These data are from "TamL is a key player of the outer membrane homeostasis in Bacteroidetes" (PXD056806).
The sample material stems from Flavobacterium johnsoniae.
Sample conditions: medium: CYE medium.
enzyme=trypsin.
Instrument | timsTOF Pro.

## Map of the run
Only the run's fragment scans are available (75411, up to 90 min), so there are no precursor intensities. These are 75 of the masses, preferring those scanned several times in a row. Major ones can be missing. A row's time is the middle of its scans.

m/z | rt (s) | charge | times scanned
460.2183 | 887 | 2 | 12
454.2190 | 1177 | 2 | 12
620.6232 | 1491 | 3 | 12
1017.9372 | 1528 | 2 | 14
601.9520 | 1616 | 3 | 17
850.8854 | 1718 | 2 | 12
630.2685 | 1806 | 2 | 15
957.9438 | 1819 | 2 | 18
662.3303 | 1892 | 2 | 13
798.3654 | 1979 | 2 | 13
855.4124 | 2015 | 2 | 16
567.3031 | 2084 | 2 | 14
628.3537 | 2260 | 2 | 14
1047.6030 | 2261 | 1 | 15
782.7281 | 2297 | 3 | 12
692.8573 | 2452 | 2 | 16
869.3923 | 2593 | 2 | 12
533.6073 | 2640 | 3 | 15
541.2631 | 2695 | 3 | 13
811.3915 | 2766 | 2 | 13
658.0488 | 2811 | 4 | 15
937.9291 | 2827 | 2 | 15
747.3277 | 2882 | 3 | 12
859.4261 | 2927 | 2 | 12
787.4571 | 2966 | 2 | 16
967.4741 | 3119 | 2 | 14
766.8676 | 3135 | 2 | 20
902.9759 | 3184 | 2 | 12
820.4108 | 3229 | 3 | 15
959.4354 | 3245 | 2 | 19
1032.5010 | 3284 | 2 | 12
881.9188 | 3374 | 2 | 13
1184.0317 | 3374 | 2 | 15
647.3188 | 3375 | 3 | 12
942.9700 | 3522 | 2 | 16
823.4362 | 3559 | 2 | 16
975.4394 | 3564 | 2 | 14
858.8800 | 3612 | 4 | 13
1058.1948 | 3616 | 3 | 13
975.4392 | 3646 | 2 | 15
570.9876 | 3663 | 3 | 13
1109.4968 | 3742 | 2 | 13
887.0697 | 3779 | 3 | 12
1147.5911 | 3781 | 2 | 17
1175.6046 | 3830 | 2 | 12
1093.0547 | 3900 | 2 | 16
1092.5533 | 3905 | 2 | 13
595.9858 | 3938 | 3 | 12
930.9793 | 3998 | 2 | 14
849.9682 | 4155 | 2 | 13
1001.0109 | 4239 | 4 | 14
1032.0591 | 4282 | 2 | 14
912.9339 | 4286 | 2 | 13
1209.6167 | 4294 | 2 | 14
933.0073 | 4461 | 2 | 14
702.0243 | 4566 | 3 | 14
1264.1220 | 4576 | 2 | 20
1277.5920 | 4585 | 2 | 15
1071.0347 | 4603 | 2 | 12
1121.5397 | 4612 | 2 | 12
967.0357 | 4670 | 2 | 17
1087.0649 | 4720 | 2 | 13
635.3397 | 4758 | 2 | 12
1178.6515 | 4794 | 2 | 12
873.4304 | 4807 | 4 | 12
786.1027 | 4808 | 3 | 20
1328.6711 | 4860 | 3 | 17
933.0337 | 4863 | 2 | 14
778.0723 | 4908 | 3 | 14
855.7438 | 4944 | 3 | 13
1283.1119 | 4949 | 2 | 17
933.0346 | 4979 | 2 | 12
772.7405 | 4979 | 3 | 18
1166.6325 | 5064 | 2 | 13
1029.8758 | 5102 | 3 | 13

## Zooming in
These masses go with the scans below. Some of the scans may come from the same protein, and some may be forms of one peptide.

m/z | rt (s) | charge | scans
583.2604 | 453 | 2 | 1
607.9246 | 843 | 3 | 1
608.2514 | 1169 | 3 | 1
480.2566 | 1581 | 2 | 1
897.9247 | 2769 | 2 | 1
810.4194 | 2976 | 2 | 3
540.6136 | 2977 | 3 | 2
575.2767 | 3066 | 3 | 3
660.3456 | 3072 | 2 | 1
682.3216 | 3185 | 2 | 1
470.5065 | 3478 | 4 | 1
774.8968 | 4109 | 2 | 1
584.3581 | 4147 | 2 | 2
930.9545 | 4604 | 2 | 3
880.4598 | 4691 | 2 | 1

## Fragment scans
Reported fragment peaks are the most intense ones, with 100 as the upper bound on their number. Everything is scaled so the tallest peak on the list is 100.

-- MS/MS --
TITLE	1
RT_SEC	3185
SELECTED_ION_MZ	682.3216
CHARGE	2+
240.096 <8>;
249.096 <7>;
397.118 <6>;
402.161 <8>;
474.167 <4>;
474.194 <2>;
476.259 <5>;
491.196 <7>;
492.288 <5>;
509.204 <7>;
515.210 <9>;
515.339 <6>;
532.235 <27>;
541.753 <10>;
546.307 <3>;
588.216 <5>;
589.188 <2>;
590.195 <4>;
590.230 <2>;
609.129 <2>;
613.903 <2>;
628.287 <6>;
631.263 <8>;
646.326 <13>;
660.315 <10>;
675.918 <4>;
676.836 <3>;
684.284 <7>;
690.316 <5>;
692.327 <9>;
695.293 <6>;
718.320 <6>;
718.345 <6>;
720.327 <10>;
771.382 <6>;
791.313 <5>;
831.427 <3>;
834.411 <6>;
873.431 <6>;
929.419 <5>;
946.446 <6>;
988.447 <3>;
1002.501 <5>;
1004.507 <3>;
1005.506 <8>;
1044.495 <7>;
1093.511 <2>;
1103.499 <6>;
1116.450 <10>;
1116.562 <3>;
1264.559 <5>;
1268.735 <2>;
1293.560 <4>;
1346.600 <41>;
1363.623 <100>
ID: VEFRADNNNER
Conf.: 0.65
Alternative assignments: something else, 0.35
Ion assignments: {"628.287": "y5-H2O", "718.345": "b6", "929.419": "b8-NH3", "946.446": "b8", "988.447": "y8", "1264.559": "y10"}

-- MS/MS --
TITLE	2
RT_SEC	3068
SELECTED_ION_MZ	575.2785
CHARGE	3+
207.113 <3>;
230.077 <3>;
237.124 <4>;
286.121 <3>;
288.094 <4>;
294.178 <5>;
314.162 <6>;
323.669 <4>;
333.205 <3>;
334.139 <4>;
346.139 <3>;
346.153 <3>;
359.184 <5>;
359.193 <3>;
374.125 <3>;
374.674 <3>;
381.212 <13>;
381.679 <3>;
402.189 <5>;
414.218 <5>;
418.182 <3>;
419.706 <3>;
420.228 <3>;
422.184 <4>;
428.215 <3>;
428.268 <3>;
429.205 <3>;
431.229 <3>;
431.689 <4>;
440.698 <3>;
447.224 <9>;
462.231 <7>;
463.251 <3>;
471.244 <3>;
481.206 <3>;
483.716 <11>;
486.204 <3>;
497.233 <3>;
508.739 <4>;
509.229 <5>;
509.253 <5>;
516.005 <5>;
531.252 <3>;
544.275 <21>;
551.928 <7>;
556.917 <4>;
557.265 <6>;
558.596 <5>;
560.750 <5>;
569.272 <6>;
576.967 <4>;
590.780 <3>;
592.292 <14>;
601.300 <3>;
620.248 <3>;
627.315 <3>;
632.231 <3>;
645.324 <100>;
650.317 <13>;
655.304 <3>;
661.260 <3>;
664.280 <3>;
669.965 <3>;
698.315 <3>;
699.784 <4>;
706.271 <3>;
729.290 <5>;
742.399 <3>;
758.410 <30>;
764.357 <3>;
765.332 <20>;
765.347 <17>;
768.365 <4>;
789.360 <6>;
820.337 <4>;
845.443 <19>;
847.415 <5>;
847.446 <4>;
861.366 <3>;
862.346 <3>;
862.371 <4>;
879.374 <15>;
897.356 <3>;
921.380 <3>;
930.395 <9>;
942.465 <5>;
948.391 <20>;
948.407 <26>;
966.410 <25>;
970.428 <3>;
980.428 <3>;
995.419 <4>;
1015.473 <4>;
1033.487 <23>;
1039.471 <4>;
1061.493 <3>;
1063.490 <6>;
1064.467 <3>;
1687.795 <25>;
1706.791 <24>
ID: KTESFGDNSLTYSFK
Conf.: 0.99
Ion assignments: {"230.077": "internal DN", "294.178": "y2", "314.162": "y5-H2O^2", "359.193": "b3", "381.212": "y3", "414.218": "y7-H2O^2", "428.215": "b4-H2O", "429.205": "b4-NH3", "431.689": "b8-NH3^2", "471.244": "y8-H2O^2", "483.716": "b9^2", "531.252": "b10-H2O^2", "544.275": "y4", "557.265": "y10-H2O^2", "569.272": "precursor-H2O^3", "590.780": "b11^2", "627.315": "y5-H2O", "645.324": "y5", "650.317": "b6", "758.410": "y6", "765.347": "b7", "789.360": "b14^2", "845.443": "y7", "861.366": "b8-H2O", "862.346": "b8-NH3", "879.374": "b8", "942.465": "y8-NH3", "948.407": "b9-H2O", "966.410": "b9", "1061.493": "b10-H2O"}

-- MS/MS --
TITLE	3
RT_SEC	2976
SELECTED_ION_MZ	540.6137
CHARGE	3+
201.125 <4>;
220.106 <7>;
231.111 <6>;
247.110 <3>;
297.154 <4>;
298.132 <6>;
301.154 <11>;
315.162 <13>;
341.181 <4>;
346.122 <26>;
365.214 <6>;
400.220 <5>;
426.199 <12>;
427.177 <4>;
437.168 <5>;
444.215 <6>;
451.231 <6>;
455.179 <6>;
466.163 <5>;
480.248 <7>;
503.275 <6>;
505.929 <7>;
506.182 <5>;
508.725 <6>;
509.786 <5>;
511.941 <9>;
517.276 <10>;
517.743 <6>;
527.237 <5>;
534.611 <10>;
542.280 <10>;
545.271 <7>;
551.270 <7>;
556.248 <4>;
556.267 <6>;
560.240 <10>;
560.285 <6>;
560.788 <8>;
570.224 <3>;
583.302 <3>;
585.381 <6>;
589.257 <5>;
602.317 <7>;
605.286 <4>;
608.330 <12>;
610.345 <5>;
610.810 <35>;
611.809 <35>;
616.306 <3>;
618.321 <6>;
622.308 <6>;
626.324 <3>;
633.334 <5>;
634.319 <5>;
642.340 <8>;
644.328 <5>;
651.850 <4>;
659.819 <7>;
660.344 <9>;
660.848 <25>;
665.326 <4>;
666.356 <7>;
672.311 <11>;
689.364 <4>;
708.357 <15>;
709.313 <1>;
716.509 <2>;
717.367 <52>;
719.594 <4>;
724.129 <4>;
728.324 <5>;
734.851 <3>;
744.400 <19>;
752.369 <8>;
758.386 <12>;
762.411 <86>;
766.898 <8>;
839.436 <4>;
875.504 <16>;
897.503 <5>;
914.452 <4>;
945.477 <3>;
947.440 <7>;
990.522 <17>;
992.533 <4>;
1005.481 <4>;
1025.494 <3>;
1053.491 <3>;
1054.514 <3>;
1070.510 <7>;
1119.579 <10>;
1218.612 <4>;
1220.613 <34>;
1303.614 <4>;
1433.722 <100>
ID: SVNVTEDLPGKDFAK
Conf.: 0.99
Ion assignments: {"201.125": "y2-NH3", "301.154": "b3", "346.122": "internal TED", "365.214": "y3", "400.220": "b4", "480.248": "y4", "534.611": "precursor-H2O^3", "545.271": "internal PGKDF", "560.285": "y10^2", "560.788": "y10^2 isotope", "608.330": "y5", "610.810": "y11^2", "616.306": "internal PGKDFA", "660.344": "y12^2", "708.357": "y13-H2O^2", "717.367": "y13^2", "744.400": "y7-H2O", "758.386": "y14-NH3^2", "762.411": "y7", "766.898": "y14^2", "875.504": "y8", "990.522": "y9", "1119.579": "y10", "1220.613": "y11", "1433.722": "y13"}

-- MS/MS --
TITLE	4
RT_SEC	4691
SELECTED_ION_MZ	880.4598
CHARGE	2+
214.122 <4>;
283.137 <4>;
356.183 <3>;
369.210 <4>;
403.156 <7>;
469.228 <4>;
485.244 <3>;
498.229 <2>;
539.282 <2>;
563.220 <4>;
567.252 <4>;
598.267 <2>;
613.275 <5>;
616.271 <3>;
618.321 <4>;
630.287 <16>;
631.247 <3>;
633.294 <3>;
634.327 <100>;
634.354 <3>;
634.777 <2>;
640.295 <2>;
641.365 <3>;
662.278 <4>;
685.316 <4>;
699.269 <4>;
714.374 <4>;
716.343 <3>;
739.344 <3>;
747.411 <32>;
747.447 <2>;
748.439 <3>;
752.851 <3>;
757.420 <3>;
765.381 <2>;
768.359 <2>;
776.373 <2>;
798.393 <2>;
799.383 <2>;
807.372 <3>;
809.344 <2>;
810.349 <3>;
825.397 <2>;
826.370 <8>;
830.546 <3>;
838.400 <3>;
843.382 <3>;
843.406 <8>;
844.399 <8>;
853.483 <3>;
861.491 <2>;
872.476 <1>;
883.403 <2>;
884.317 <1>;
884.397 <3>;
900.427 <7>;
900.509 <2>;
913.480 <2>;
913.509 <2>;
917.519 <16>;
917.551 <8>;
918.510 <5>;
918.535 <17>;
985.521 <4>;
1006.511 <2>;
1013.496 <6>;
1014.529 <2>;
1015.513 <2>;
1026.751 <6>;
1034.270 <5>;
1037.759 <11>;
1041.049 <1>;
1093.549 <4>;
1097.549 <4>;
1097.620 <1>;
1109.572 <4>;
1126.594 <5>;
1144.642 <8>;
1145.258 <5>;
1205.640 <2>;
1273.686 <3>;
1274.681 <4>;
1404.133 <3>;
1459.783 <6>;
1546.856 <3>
ID: NVSWENLGLIPNTFR
Conf.: 0.99
Ion assignments: {"214.122": "b2", "283.137": "b3-H2O", "469.228": "b4-H2O", "598.267": "b5-H2O", "616.271": "b5", "634.327": "y5", "747.411": "y6", "765.381": "y13-NH3^2", "825.397": "b7-H2O", "826.370": "b7-NH3", "843.406": "b7", "883.403": "b8-NH3", "900.427": "b8", "900.509": "y8-NH3", "917.519": "y8", "1013.496": "b9", "1109.572": "b10-NH3", "1126.594": "b10", "1144.642": "y10", "1205.640": "b11-H2O", "1273.686": "y11", "1274.681": "y11 isotope", "1459.783": "y12"}

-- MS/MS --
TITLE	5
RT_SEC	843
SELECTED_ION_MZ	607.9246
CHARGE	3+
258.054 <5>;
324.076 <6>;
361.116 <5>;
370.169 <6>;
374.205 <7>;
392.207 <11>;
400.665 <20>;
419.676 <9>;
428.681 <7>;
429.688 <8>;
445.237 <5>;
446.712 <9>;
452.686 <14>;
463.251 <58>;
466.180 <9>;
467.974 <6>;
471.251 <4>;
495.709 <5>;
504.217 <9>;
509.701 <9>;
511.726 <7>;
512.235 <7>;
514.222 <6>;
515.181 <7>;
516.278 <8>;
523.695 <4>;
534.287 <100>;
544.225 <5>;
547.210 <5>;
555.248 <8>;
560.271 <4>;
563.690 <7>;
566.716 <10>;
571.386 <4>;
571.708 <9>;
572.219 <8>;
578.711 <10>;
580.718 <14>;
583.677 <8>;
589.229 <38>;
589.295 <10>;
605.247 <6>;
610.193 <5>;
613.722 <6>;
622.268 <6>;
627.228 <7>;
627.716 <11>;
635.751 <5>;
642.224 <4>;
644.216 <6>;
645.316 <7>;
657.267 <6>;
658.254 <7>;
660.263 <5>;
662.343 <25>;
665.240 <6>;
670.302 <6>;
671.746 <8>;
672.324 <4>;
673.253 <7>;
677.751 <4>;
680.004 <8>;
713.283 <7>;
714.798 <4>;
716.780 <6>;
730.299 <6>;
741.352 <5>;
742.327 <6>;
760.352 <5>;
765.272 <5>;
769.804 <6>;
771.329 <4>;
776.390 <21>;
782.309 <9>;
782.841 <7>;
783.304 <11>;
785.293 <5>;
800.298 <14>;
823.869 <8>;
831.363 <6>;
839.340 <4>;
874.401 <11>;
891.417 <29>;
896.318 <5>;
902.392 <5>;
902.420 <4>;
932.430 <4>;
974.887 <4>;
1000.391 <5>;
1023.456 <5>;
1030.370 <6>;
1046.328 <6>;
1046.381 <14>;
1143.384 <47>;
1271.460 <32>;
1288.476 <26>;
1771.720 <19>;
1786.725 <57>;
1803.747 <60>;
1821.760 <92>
ID: C[+57.0215]PFHNGSMDNQAASGTK
Conf.: 0.99
Ion assignments: {"361.116": "internal MDN", "374.205": "y4-H2O", "392.207": "y4", "400.665": "b7^2", "445.237": "y5-H2O", "463.251": "y5", "466.180": "b8^2", "511.726": "y10^2", "515.181": "b9-NH3^2", "516.278": "y6-H2O", "523.695": "b9^2", "534.287": "y6", "555.248": "y11^2", "571.708": "b10-H2O^2", "580.718": "b10^2", "645.316": "y7-NH3", "662.343": "y7", "671.746": "b12-NH3^2", "713.283": "b6", "776.390": "y8", "782.309": "b7-H2O", "782.841": "y15^2", "831.363": "y16^2", "874.401": "y9-NH3", "891.417": "y9", "1046.381": "b9", "1143.384": "b10-NH3", "1271.460": "b11-NH3", "1288.476": "b11", "1821.760": "precursor"}

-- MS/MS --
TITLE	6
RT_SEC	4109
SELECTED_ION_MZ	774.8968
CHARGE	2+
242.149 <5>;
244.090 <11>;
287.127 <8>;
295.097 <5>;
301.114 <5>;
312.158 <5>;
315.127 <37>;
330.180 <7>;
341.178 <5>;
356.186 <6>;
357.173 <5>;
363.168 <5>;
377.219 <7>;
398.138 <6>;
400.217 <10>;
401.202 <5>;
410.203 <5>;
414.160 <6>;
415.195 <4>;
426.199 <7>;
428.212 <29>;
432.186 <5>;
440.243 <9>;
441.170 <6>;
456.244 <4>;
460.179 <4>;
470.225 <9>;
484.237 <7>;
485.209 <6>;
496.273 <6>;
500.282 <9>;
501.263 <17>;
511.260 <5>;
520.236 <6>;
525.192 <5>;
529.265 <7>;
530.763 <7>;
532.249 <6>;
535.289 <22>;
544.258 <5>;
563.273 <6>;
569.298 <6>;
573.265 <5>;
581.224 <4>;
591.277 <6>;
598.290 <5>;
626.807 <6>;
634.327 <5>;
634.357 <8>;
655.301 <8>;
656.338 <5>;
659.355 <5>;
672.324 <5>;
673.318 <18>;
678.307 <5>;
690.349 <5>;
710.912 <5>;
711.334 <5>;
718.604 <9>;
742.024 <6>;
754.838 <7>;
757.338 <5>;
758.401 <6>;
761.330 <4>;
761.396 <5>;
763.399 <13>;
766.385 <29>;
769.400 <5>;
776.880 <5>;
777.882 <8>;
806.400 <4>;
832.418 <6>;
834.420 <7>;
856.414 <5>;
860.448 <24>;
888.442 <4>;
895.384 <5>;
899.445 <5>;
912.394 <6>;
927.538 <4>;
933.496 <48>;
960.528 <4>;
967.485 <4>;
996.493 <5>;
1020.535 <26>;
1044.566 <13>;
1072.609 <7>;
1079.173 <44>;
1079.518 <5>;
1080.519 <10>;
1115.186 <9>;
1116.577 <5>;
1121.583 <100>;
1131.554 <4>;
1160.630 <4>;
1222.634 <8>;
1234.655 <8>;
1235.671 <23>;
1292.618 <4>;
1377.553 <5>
ID: GADAITSGLEVTWTK
Conf.: 0.99
Ion assignments: {"244.090": "b3", "315.127": "b4", "400.217": "a5", "401.202": "internal DAIT", "410.203": "b5-H2O", "428.212": "b5", "501.263": "a6", "511.260": "b6-H2O", "529.265": "b6", "535.289": "y4", "598.290": "b7-H2O", "634.357": "y5", "655.301": "b8-H2O", "673.318": "b8", "763.399": "y6", "766.385": "precursor-NH3^2", "933.496": "y8", "996.493": "b11-H2O", "1020.535": "y9", "1121.583": "y10", "1234.655": "y11"}

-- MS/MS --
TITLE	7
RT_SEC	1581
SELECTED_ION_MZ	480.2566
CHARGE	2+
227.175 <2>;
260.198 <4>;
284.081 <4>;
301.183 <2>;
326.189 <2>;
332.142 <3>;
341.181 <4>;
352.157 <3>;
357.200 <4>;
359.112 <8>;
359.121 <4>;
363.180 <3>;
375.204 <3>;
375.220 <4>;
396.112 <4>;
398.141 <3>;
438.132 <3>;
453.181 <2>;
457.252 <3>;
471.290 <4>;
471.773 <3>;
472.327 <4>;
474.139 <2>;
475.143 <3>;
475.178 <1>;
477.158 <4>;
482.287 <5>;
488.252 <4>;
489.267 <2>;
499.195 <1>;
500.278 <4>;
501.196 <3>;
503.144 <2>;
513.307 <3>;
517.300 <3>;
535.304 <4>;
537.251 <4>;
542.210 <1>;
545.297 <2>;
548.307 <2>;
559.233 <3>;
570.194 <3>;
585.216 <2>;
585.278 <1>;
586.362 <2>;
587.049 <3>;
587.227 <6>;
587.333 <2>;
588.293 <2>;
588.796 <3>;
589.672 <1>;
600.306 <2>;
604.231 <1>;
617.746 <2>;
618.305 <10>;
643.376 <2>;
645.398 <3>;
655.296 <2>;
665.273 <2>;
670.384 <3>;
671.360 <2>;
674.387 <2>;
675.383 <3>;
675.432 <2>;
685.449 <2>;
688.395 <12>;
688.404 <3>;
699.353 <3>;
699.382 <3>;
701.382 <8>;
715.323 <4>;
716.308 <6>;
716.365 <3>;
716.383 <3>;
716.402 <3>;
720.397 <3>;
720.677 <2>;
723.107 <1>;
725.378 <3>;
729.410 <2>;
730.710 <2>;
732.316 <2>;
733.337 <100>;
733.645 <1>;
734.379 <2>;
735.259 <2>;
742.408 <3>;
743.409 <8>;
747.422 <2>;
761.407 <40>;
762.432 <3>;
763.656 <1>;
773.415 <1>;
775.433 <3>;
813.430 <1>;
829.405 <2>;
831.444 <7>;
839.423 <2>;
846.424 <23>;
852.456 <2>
ID: LIDENDIK
Conf.: 0.99
Ion assignments: {"227.175": "b2", "260.198": "y2", "359.121": "internal DEN", "375.220": "y3", "489.267": "y4", "585.278": "b5", "600.306": "y5-H2O", "618.305": "y5", "715.323": "y6-H2O", "716.308": "y6-NH3", "733.337": "y6", "829.405": "y7-NH3", "846.424": "y7"}

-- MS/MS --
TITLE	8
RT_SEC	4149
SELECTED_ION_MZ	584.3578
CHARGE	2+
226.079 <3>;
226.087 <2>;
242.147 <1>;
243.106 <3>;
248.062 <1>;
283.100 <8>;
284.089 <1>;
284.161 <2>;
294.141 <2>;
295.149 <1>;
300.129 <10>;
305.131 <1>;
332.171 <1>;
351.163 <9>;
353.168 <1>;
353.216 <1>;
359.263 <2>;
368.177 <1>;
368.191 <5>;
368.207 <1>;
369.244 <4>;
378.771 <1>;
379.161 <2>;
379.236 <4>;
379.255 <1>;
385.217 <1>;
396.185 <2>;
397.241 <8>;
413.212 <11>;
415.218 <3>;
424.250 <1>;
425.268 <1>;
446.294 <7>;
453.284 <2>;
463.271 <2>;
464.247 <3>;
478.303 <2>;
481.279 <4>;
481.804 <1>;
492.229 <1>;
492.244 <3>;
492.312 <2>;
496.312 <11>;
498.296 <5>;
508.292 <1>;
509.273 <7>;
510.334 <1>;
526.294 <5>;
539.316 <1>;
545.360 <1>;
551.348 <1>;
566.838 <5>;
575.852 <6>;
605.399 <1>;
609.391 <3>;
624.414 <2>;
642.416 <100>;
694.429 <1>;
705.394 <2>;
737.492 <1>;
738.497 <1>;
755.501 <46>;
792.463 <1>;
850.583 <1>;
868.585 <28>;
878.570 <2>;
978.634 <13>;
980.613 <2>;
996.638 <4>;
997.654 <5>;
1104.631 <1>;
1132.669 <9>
ID: not identified

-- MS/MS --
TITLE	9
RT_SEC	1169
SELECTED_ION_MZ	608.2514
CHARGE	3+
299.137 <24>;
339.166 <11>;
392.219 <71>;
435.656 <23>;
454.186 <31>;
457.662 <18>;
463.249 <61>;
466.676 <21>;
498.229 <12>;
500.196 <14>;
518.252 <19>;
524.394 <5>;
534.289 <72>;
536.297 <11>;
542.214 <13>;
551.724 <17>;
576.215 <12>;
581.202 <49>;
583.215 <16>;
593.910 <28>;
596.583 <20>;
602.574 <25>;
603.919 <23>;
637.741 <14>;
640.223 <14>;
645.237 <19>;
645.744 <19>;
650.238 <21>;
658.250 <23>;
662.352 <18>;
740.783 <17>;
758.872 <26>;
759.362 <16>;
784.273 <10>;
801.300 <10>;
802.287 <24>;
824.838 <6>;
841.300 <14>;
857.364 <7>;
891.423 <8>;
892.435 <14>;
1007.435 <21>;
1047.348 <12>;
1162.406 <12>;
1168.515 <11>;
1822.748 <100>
Compared with scan 5, the neutral mass is about 0.98 Da heavier. Shared peaks include that scan's y5, y6, y7 and y9. Moved by the same mass, divided by the ion's charge: that scan's b8^2 to 466.676, b9 to 1047.348, b10^2 to 581.202.
ID: C[+57.0215]PFHN[+0.9840]GSMDNQAASGTK
Conf.: 0.95
Ion assignments: {"392.219": "y4", "457.662": "b8-H2O^2", "463.249": "y5", "466.676": "b8^2", "534.289": "y6", "542.214": "b4", "581.202": "b10^2", "602.574": "precursor-NH3^3", "640.223": "b5-NH3", "645.237": "b11^2", "645.744": "b11^2 isotope", "662.352": "y7", "759.362": "y8-NH3", "784.273": "b7-NH3", "801.300": "b7", "891.423": "y9", "1047.348": "b9", "1822.748": "precursor"}

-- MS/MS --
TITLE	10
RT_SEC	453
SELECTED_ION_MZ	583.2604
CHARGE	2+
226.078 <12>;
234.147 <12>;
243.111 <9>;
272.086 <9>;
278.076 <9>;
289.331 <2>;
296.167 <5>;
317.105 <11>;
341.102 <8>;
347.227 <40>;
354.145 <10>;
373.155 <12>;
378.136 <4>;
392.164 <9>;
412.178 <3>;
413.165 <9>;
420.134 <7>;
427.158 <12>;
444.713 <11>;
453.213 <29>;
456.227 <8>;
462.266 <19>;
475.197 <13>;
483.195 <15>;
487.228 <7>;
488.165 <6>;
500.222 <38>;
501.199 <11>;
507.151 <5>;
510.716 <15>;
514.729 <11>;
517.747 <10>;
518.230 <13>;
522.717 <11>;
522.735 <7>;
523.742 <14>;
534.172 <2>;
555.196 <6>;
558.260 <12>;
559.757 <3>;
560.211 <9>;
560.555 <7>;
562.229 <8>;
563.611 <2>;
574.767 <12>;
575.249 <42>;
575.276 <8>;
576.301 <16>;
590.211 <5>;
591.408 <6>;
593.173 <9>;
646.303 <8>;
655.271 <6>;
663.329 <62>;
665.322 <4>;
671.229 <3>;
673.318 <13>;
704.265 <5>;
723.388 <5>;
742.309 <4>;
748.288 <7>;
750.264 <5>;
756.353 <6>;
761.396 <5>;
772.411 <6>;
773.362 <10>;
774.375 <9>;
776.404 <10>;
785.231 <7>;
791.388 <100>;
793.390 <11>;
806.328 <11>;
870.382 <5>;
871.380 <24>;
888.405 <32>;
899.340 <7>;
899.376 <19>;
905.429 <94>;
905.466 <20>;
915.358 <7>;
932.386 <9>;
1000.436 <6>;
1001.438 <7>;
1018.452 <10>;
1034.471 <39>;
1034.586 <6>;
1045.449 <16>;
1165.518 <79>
ID: MENQSNDISK
Conf.: 0.99
Ion assignments: {"234.147": "y2", "347.227": "y3", "444.713": "y8-NH3^2", "453.213": "y8^2", "517.747": "y9^2", "576.301": "y5", "646.303": "y6-NH3", "663.329": "y6", "704.265": "b6", "774.375": "y7-NH3", "791.388": "y7", "888.405": "y8-NH3", "905.429": "y8", "915.358": "b8-NH3", "932.386": "b8", "1034.471": "y9", "1165.518": "precursor"}

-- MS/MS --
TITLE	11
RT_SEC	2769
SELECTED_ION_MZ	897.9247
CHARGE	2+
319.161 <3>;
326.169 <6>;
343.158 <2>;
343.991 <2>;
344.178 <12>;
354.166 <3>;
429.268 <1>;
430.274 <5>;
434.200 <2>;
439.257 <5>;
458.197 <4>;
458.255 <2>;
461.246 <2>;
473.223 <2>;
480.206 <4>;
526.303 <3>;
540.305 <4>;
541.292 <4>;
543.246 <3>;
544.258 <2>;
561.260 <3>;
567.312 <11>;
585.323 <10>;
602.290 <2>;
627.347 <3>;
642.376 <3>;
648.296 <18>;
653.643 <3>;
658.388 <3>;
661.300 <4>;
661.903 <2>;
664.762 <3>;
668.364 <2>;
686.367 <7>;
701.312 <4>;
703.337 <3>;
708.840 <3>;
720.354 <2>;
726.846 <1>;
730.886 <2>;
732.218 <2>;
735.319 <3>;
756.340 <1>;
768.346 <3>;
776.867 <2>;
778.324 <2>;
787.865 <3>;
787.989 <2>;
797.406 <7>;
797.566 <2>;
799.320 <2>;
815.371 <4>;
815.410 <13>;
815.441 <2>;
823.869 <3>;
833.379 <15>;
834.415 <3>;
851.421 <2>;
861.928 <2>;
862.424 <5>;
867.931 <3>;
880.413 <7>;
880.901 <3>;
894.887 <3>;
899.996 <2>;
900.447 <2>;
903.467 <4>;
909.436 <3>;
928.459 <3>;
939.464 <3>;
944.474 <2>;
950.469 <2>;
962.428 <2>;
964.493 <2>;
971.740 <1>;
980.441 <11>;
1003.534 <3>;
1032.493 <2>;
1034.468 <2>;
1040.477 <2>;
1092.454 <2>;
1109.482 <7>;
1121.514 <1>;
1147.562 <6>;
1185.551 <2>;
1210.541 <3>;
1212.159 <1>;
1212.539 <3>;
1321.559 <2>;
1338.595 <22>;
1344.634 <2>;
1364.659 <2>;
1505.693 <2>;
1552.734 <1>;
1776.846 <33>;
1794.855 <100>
ID: LETIQTEFNASQNDGK
Conf.: 0.99
Ion assignments: {"319.161": "y3", "326.169": "b3-H2O", "344.178": "b3", "439.257": "b4-H2O", "543.246": "y5-H2O", "561.260": "y5", "567.312": "b5-H2O", "585.323": "b5", "648.296": "y6", "668.364": "b6-H2O", "686.367": "b6", "701.312": "y7-H2O", "768.346": "y14-NH3^2", "776.867": "y14^2", "797.406": "b7-H2O", "815.371": "y8-H2O", "815.410": "b7", "833.379": "y8", "944.474": "b8-H2O", "962.428": "y9-H2O", "980.441": "y9", "1092.454": "y10-NH3", "1109.482": "y10", "1147.562": "b10", "1210.541": "y11", "1321.559": "y12-NH3", "1338.595": "y12", "1344.634": "b12-H2O", "1552.734": "y14", "1794.855": "precursor"}

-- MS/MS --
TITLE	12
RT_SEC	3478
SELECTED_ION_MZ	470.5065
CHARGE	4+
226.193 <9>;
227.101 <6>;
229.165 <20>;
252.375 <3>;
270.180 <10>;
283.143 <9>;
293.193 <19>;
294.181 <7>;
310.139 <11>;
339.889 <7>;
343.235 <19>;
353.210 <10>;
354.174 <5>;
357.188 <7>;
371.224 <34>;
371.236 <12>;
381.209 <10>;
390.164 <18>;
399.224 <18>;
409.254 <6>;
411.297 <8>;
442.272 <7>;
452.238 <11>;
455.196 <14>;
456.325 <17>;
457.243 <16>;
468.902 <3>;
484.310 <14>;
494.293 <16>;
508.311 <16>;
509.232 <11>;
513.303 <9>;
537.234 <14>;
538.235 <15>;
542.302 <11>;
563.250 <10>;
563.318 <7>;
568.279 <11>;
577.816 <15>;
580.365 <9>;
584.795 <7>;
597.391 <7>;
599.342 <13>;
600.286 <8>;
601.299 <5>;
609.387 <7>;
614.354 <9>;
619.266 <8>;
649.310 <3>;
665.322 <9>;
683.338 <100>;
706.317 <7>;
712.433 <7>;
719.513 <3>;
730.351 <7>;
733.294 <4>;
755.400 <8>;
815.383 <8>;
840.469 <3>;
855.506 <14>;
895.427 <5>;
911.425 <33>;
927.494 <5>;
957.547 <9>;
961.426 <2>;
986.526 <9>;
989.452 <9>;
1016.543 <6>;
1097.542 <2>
ID: IKELLDAGKPMPEYFK
Conf.: 0.99
Ion assignments: {"294.181": "y2", "343.235": "a3", "353.210": "b3-H2O", "371.224": "b3", "390.164": "internal PEY", "455.196": "internal PMPE", "457.243": "y3", "484.310": "b4", "537.234": "internal PEYF", "568.279": "y4-H2O", "580.365": "b5-NH3", "597.391": "b5", "665.322": "y5-H2O", "683.338": "y5", "712.433": "b6", "840.469": "b8", "911.425": "y7"}

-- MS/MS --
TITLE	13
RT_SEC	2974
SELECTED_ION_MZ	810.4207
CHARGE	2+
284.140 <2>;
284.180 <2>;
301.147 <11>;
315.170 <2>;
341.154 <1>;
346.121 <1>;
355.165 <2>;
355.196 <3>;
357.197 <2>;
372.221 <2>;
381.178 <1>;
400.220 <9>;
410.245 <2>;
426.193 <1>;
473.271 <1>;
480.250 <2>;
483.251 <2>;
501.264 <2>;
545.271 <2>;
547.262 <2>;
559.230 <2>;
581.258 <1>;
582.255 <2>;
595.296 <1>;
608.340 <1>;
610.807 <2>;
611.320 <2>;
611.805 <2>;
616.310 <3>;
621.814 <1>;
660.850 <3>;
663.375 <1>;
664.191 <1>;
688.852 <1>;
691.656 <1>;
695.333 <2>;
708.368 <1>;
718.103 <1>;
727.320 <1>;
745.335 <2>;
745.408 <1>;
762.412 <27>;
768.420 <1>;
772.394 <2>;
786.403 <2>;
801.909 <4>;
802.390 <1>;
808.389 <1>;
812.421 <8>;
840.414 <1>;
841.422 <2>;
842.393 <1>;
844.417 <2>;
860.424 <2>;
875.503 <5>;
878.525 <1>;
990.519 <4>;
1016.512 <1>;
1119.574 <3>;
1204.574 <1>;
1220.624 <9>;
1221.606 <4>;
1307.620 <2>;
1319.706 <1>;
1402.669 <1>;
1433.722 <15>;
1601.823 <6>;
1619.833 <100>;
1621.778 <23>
Same neutral mass as scan 3, in a different charge state and at about the same time. The peaks in common include scan 3's y5, y7, y8, y9, y10, y11, y11^2 and y13.
ID: SVNVTEDLPGKDFAK
Conf.: 0.99
Ion assignments: {"301.147": "b3", "346.121": "internal TED", "372.221": "a4", "400.220": "b4", "473.271": "a5", "480.250": "y4", "483.251": "b5-H2O", "501.264": "b5", "545.271": "internal PGKDF", "608.340": "y5", "610.807": "y11^2", "616.310": "internal PGKDFA", "708.368": "y13-H2O^2", "727.320": "b7-H2O", "745.335": "b7", "762.412": "y7", "801.909": "precursor-NH3^2", "840.414": "b8-H2O", "875.503": "y8", "990.519": "y9", "1119.574": "y10", "1220.624": "y11", "1319.706": "y12", "1402.669": "b13", "1433.722": "y13", "1619.833": "precursor"}

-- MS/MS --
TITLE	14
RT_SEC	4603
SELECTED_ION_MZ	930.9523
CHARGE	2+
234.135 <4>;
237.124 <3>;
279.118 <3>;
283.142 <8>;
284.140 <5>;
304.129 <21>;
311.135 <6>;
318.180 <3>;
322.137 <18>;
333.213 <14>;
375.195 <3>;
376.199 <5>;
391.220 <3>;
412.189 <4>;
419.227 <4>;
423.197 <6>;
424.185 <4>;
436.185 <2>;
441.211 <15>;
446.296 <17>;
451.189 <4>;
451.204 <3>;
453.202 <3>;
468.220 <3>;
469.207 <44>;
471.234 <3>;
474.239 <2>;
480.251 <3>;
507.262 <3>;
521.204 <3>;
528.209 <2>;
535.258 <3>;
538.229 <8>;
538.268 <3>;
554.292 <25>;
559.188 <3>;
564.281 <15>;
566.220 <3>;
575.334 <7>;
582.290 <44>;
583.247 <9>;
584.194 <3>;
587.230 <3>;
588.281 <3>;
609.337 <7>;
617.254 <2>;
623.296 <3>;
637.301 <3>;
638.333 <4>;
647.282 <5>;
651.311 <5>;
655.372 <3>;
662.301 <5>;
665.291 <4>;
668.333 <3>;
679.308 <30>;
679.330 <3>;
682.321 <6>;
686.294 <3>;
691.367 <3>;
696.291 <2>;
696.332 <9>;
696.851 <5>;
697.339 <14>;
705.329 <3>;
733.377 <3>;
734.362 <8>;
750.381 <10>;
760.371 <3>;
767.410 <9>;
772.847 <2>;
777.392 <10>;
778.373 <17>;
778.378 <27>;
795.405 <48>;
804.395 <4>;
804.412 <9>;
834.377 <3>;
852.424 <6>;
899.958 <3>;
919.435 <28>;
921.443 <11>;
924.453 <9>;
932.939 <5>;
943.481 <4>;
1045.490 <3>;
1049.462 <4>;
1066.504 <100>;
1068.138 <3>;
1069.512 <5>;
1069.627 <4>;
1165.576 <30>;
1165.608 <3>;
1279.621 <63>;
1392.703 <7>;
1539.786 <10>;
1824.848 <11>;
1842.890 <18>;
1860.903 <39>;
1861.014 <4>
ID: GTYFINVFDNDELVSK
Conf.: 0.99
Ion assignments: {"304.129": "b3-H2O", "322.137": "b3", "333.213": "y3", "412.189": "internal TYF", "441.211": "a4", "446.296": "y4", "451.204": "b4-H2O", "469.207": "b4", "538.268": "internal YFIN", "564.281": "b5-H2O", "575.334": "y5", "582.290": "b5", "679.308": "b6-NH3", "696.332": "b6", "696.851": "y12^2", "767.410": "a7", "777.392": "b7-H2O", "778.378": "b7-NH3", "795.405": "b7", "804.412": "y7", "919.435": "y8", "924.453": "b8-H2O", "1049.462": "y9-NH3", "1066.504": "y9", "1165.576": "y10", "1279.621": "y11", "1392.703": "y12", "1539.786": "y13", "1860.903": "precursor"}

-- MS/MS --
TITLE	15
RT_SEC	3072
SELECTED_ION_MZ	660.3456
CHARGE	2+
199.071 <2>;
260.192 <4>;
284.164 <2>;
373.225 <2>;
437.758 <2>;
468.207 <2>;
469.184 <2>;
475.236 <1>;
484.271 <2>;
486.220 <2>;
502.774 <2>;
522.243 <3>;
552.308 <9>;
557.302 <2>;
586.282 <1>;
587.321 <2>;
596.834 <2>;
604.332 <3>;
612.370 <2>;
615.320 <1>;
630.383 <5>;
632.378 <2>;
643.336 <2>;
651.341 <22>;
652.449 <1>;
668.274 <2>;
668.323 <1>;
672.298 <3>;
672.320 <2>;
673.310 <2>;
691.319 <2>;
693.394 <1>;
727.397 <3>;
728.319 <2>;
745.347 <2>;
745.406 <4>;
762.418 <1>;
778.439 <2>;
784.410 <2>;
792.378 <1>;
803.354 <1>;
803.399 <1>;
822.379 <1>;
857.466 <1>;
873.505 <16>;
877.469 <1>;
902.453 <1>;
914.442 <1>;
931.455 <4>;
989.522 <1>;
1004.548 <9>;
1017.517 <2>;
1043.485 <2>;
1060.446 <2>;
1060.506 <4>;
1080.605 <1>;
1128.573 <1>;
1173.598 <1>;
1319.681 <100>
ID: ESVMKDLQELK
Conf.: 0.99
Ion assignments: {"199.071": "b2-H2O", "260.192": "y2", "486.220": "internal DLQE", "502.774": "y8^2", "522.243": "b9-NH3^2", "552.308": "y9^2", "587.321": "y10-NH3^2", "612.370": "y5-H2O", "630.383": "y5", "651.341": "precursor-H2O^2", "672.298": "b6-H2O", "727.397": "y6-H2O", "745.406": "y6", "803.399": "b7", "873.505": "y7", "914.442": "b8-NH3", "931.455": "b8", "1004.548": "y8", "1043.485": "b9-NH3", "1060.506": "b9", "1173.598": "b10", "1319.681": "precursor"}

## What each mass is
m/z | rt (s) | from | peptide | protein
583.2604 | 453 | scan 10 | MENQSNDISK | katG
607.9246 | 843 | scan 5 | C[+57.0215]PFHNGSMDNQAASGTK | katG
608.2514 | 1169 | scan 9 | C[+57.0215]PFHN[+0.9840]GSMDNQAASGTK | katG
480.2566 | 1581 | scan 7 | LIDENDIK | katG
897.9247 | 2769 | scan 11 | LETIQTEFNASQNDGK | katG
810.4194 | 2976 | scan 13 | SVNVTEDLPGKDFAK | Chromosome partitioning protein ParA (A0A1M6XSP6)
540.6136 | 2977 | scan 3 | SVNVTEDLPGKDFAK | Chromosome partitioning protein ParA (A0A1M6XSP6)
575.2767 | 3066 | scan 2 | KTESFGDNSLTYSFK | Chromosome partitioning protein ParA (A0A1M6XSP6)
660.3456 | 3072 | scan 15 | ESVMKDLQELK | Chromosome partitioning protein ParA (A0A1M6XSP6)
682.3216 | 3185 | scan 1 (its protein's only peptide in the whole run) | VEFRADNNNER (uncertain) | Protein N-acetyltransferase, RimJ/RimL family (A0A1M5NSL5), if the peptide is right (rests on one peptide)
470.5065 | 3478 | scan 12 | IKELLDAGKPMPEYFK | Fumarate hydratase class I (A0A1M5RAY2)
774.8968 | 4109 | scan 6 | GADAITSGLEVTWTK | katG
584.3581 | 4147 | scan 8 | unknown | -
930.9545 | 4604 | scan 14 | GTYFINVFDNDELVSK | Chromosome partitioning protein ParA (A0A1M6XSP6)
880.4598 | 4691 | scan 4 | NVSWENLGLIPNTFR | murA

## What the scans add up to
- Scans 2, 3, 13, 14 and 15: 4 peptides of Chromosome partitioning protein ParA (SAMN05444388_10241, A0A1M6XSP6). These scans cover residues 52-62, 234-248 and 257-287 of its 293 residues.
- Scans 5, 6, 7, 9, 10 and 11: 5 peptides of Catalase-peroxidase (katG, A5FD11). These scans cover residues 1-27, 327-341, 466-473 and 537-552 of its 757 residues.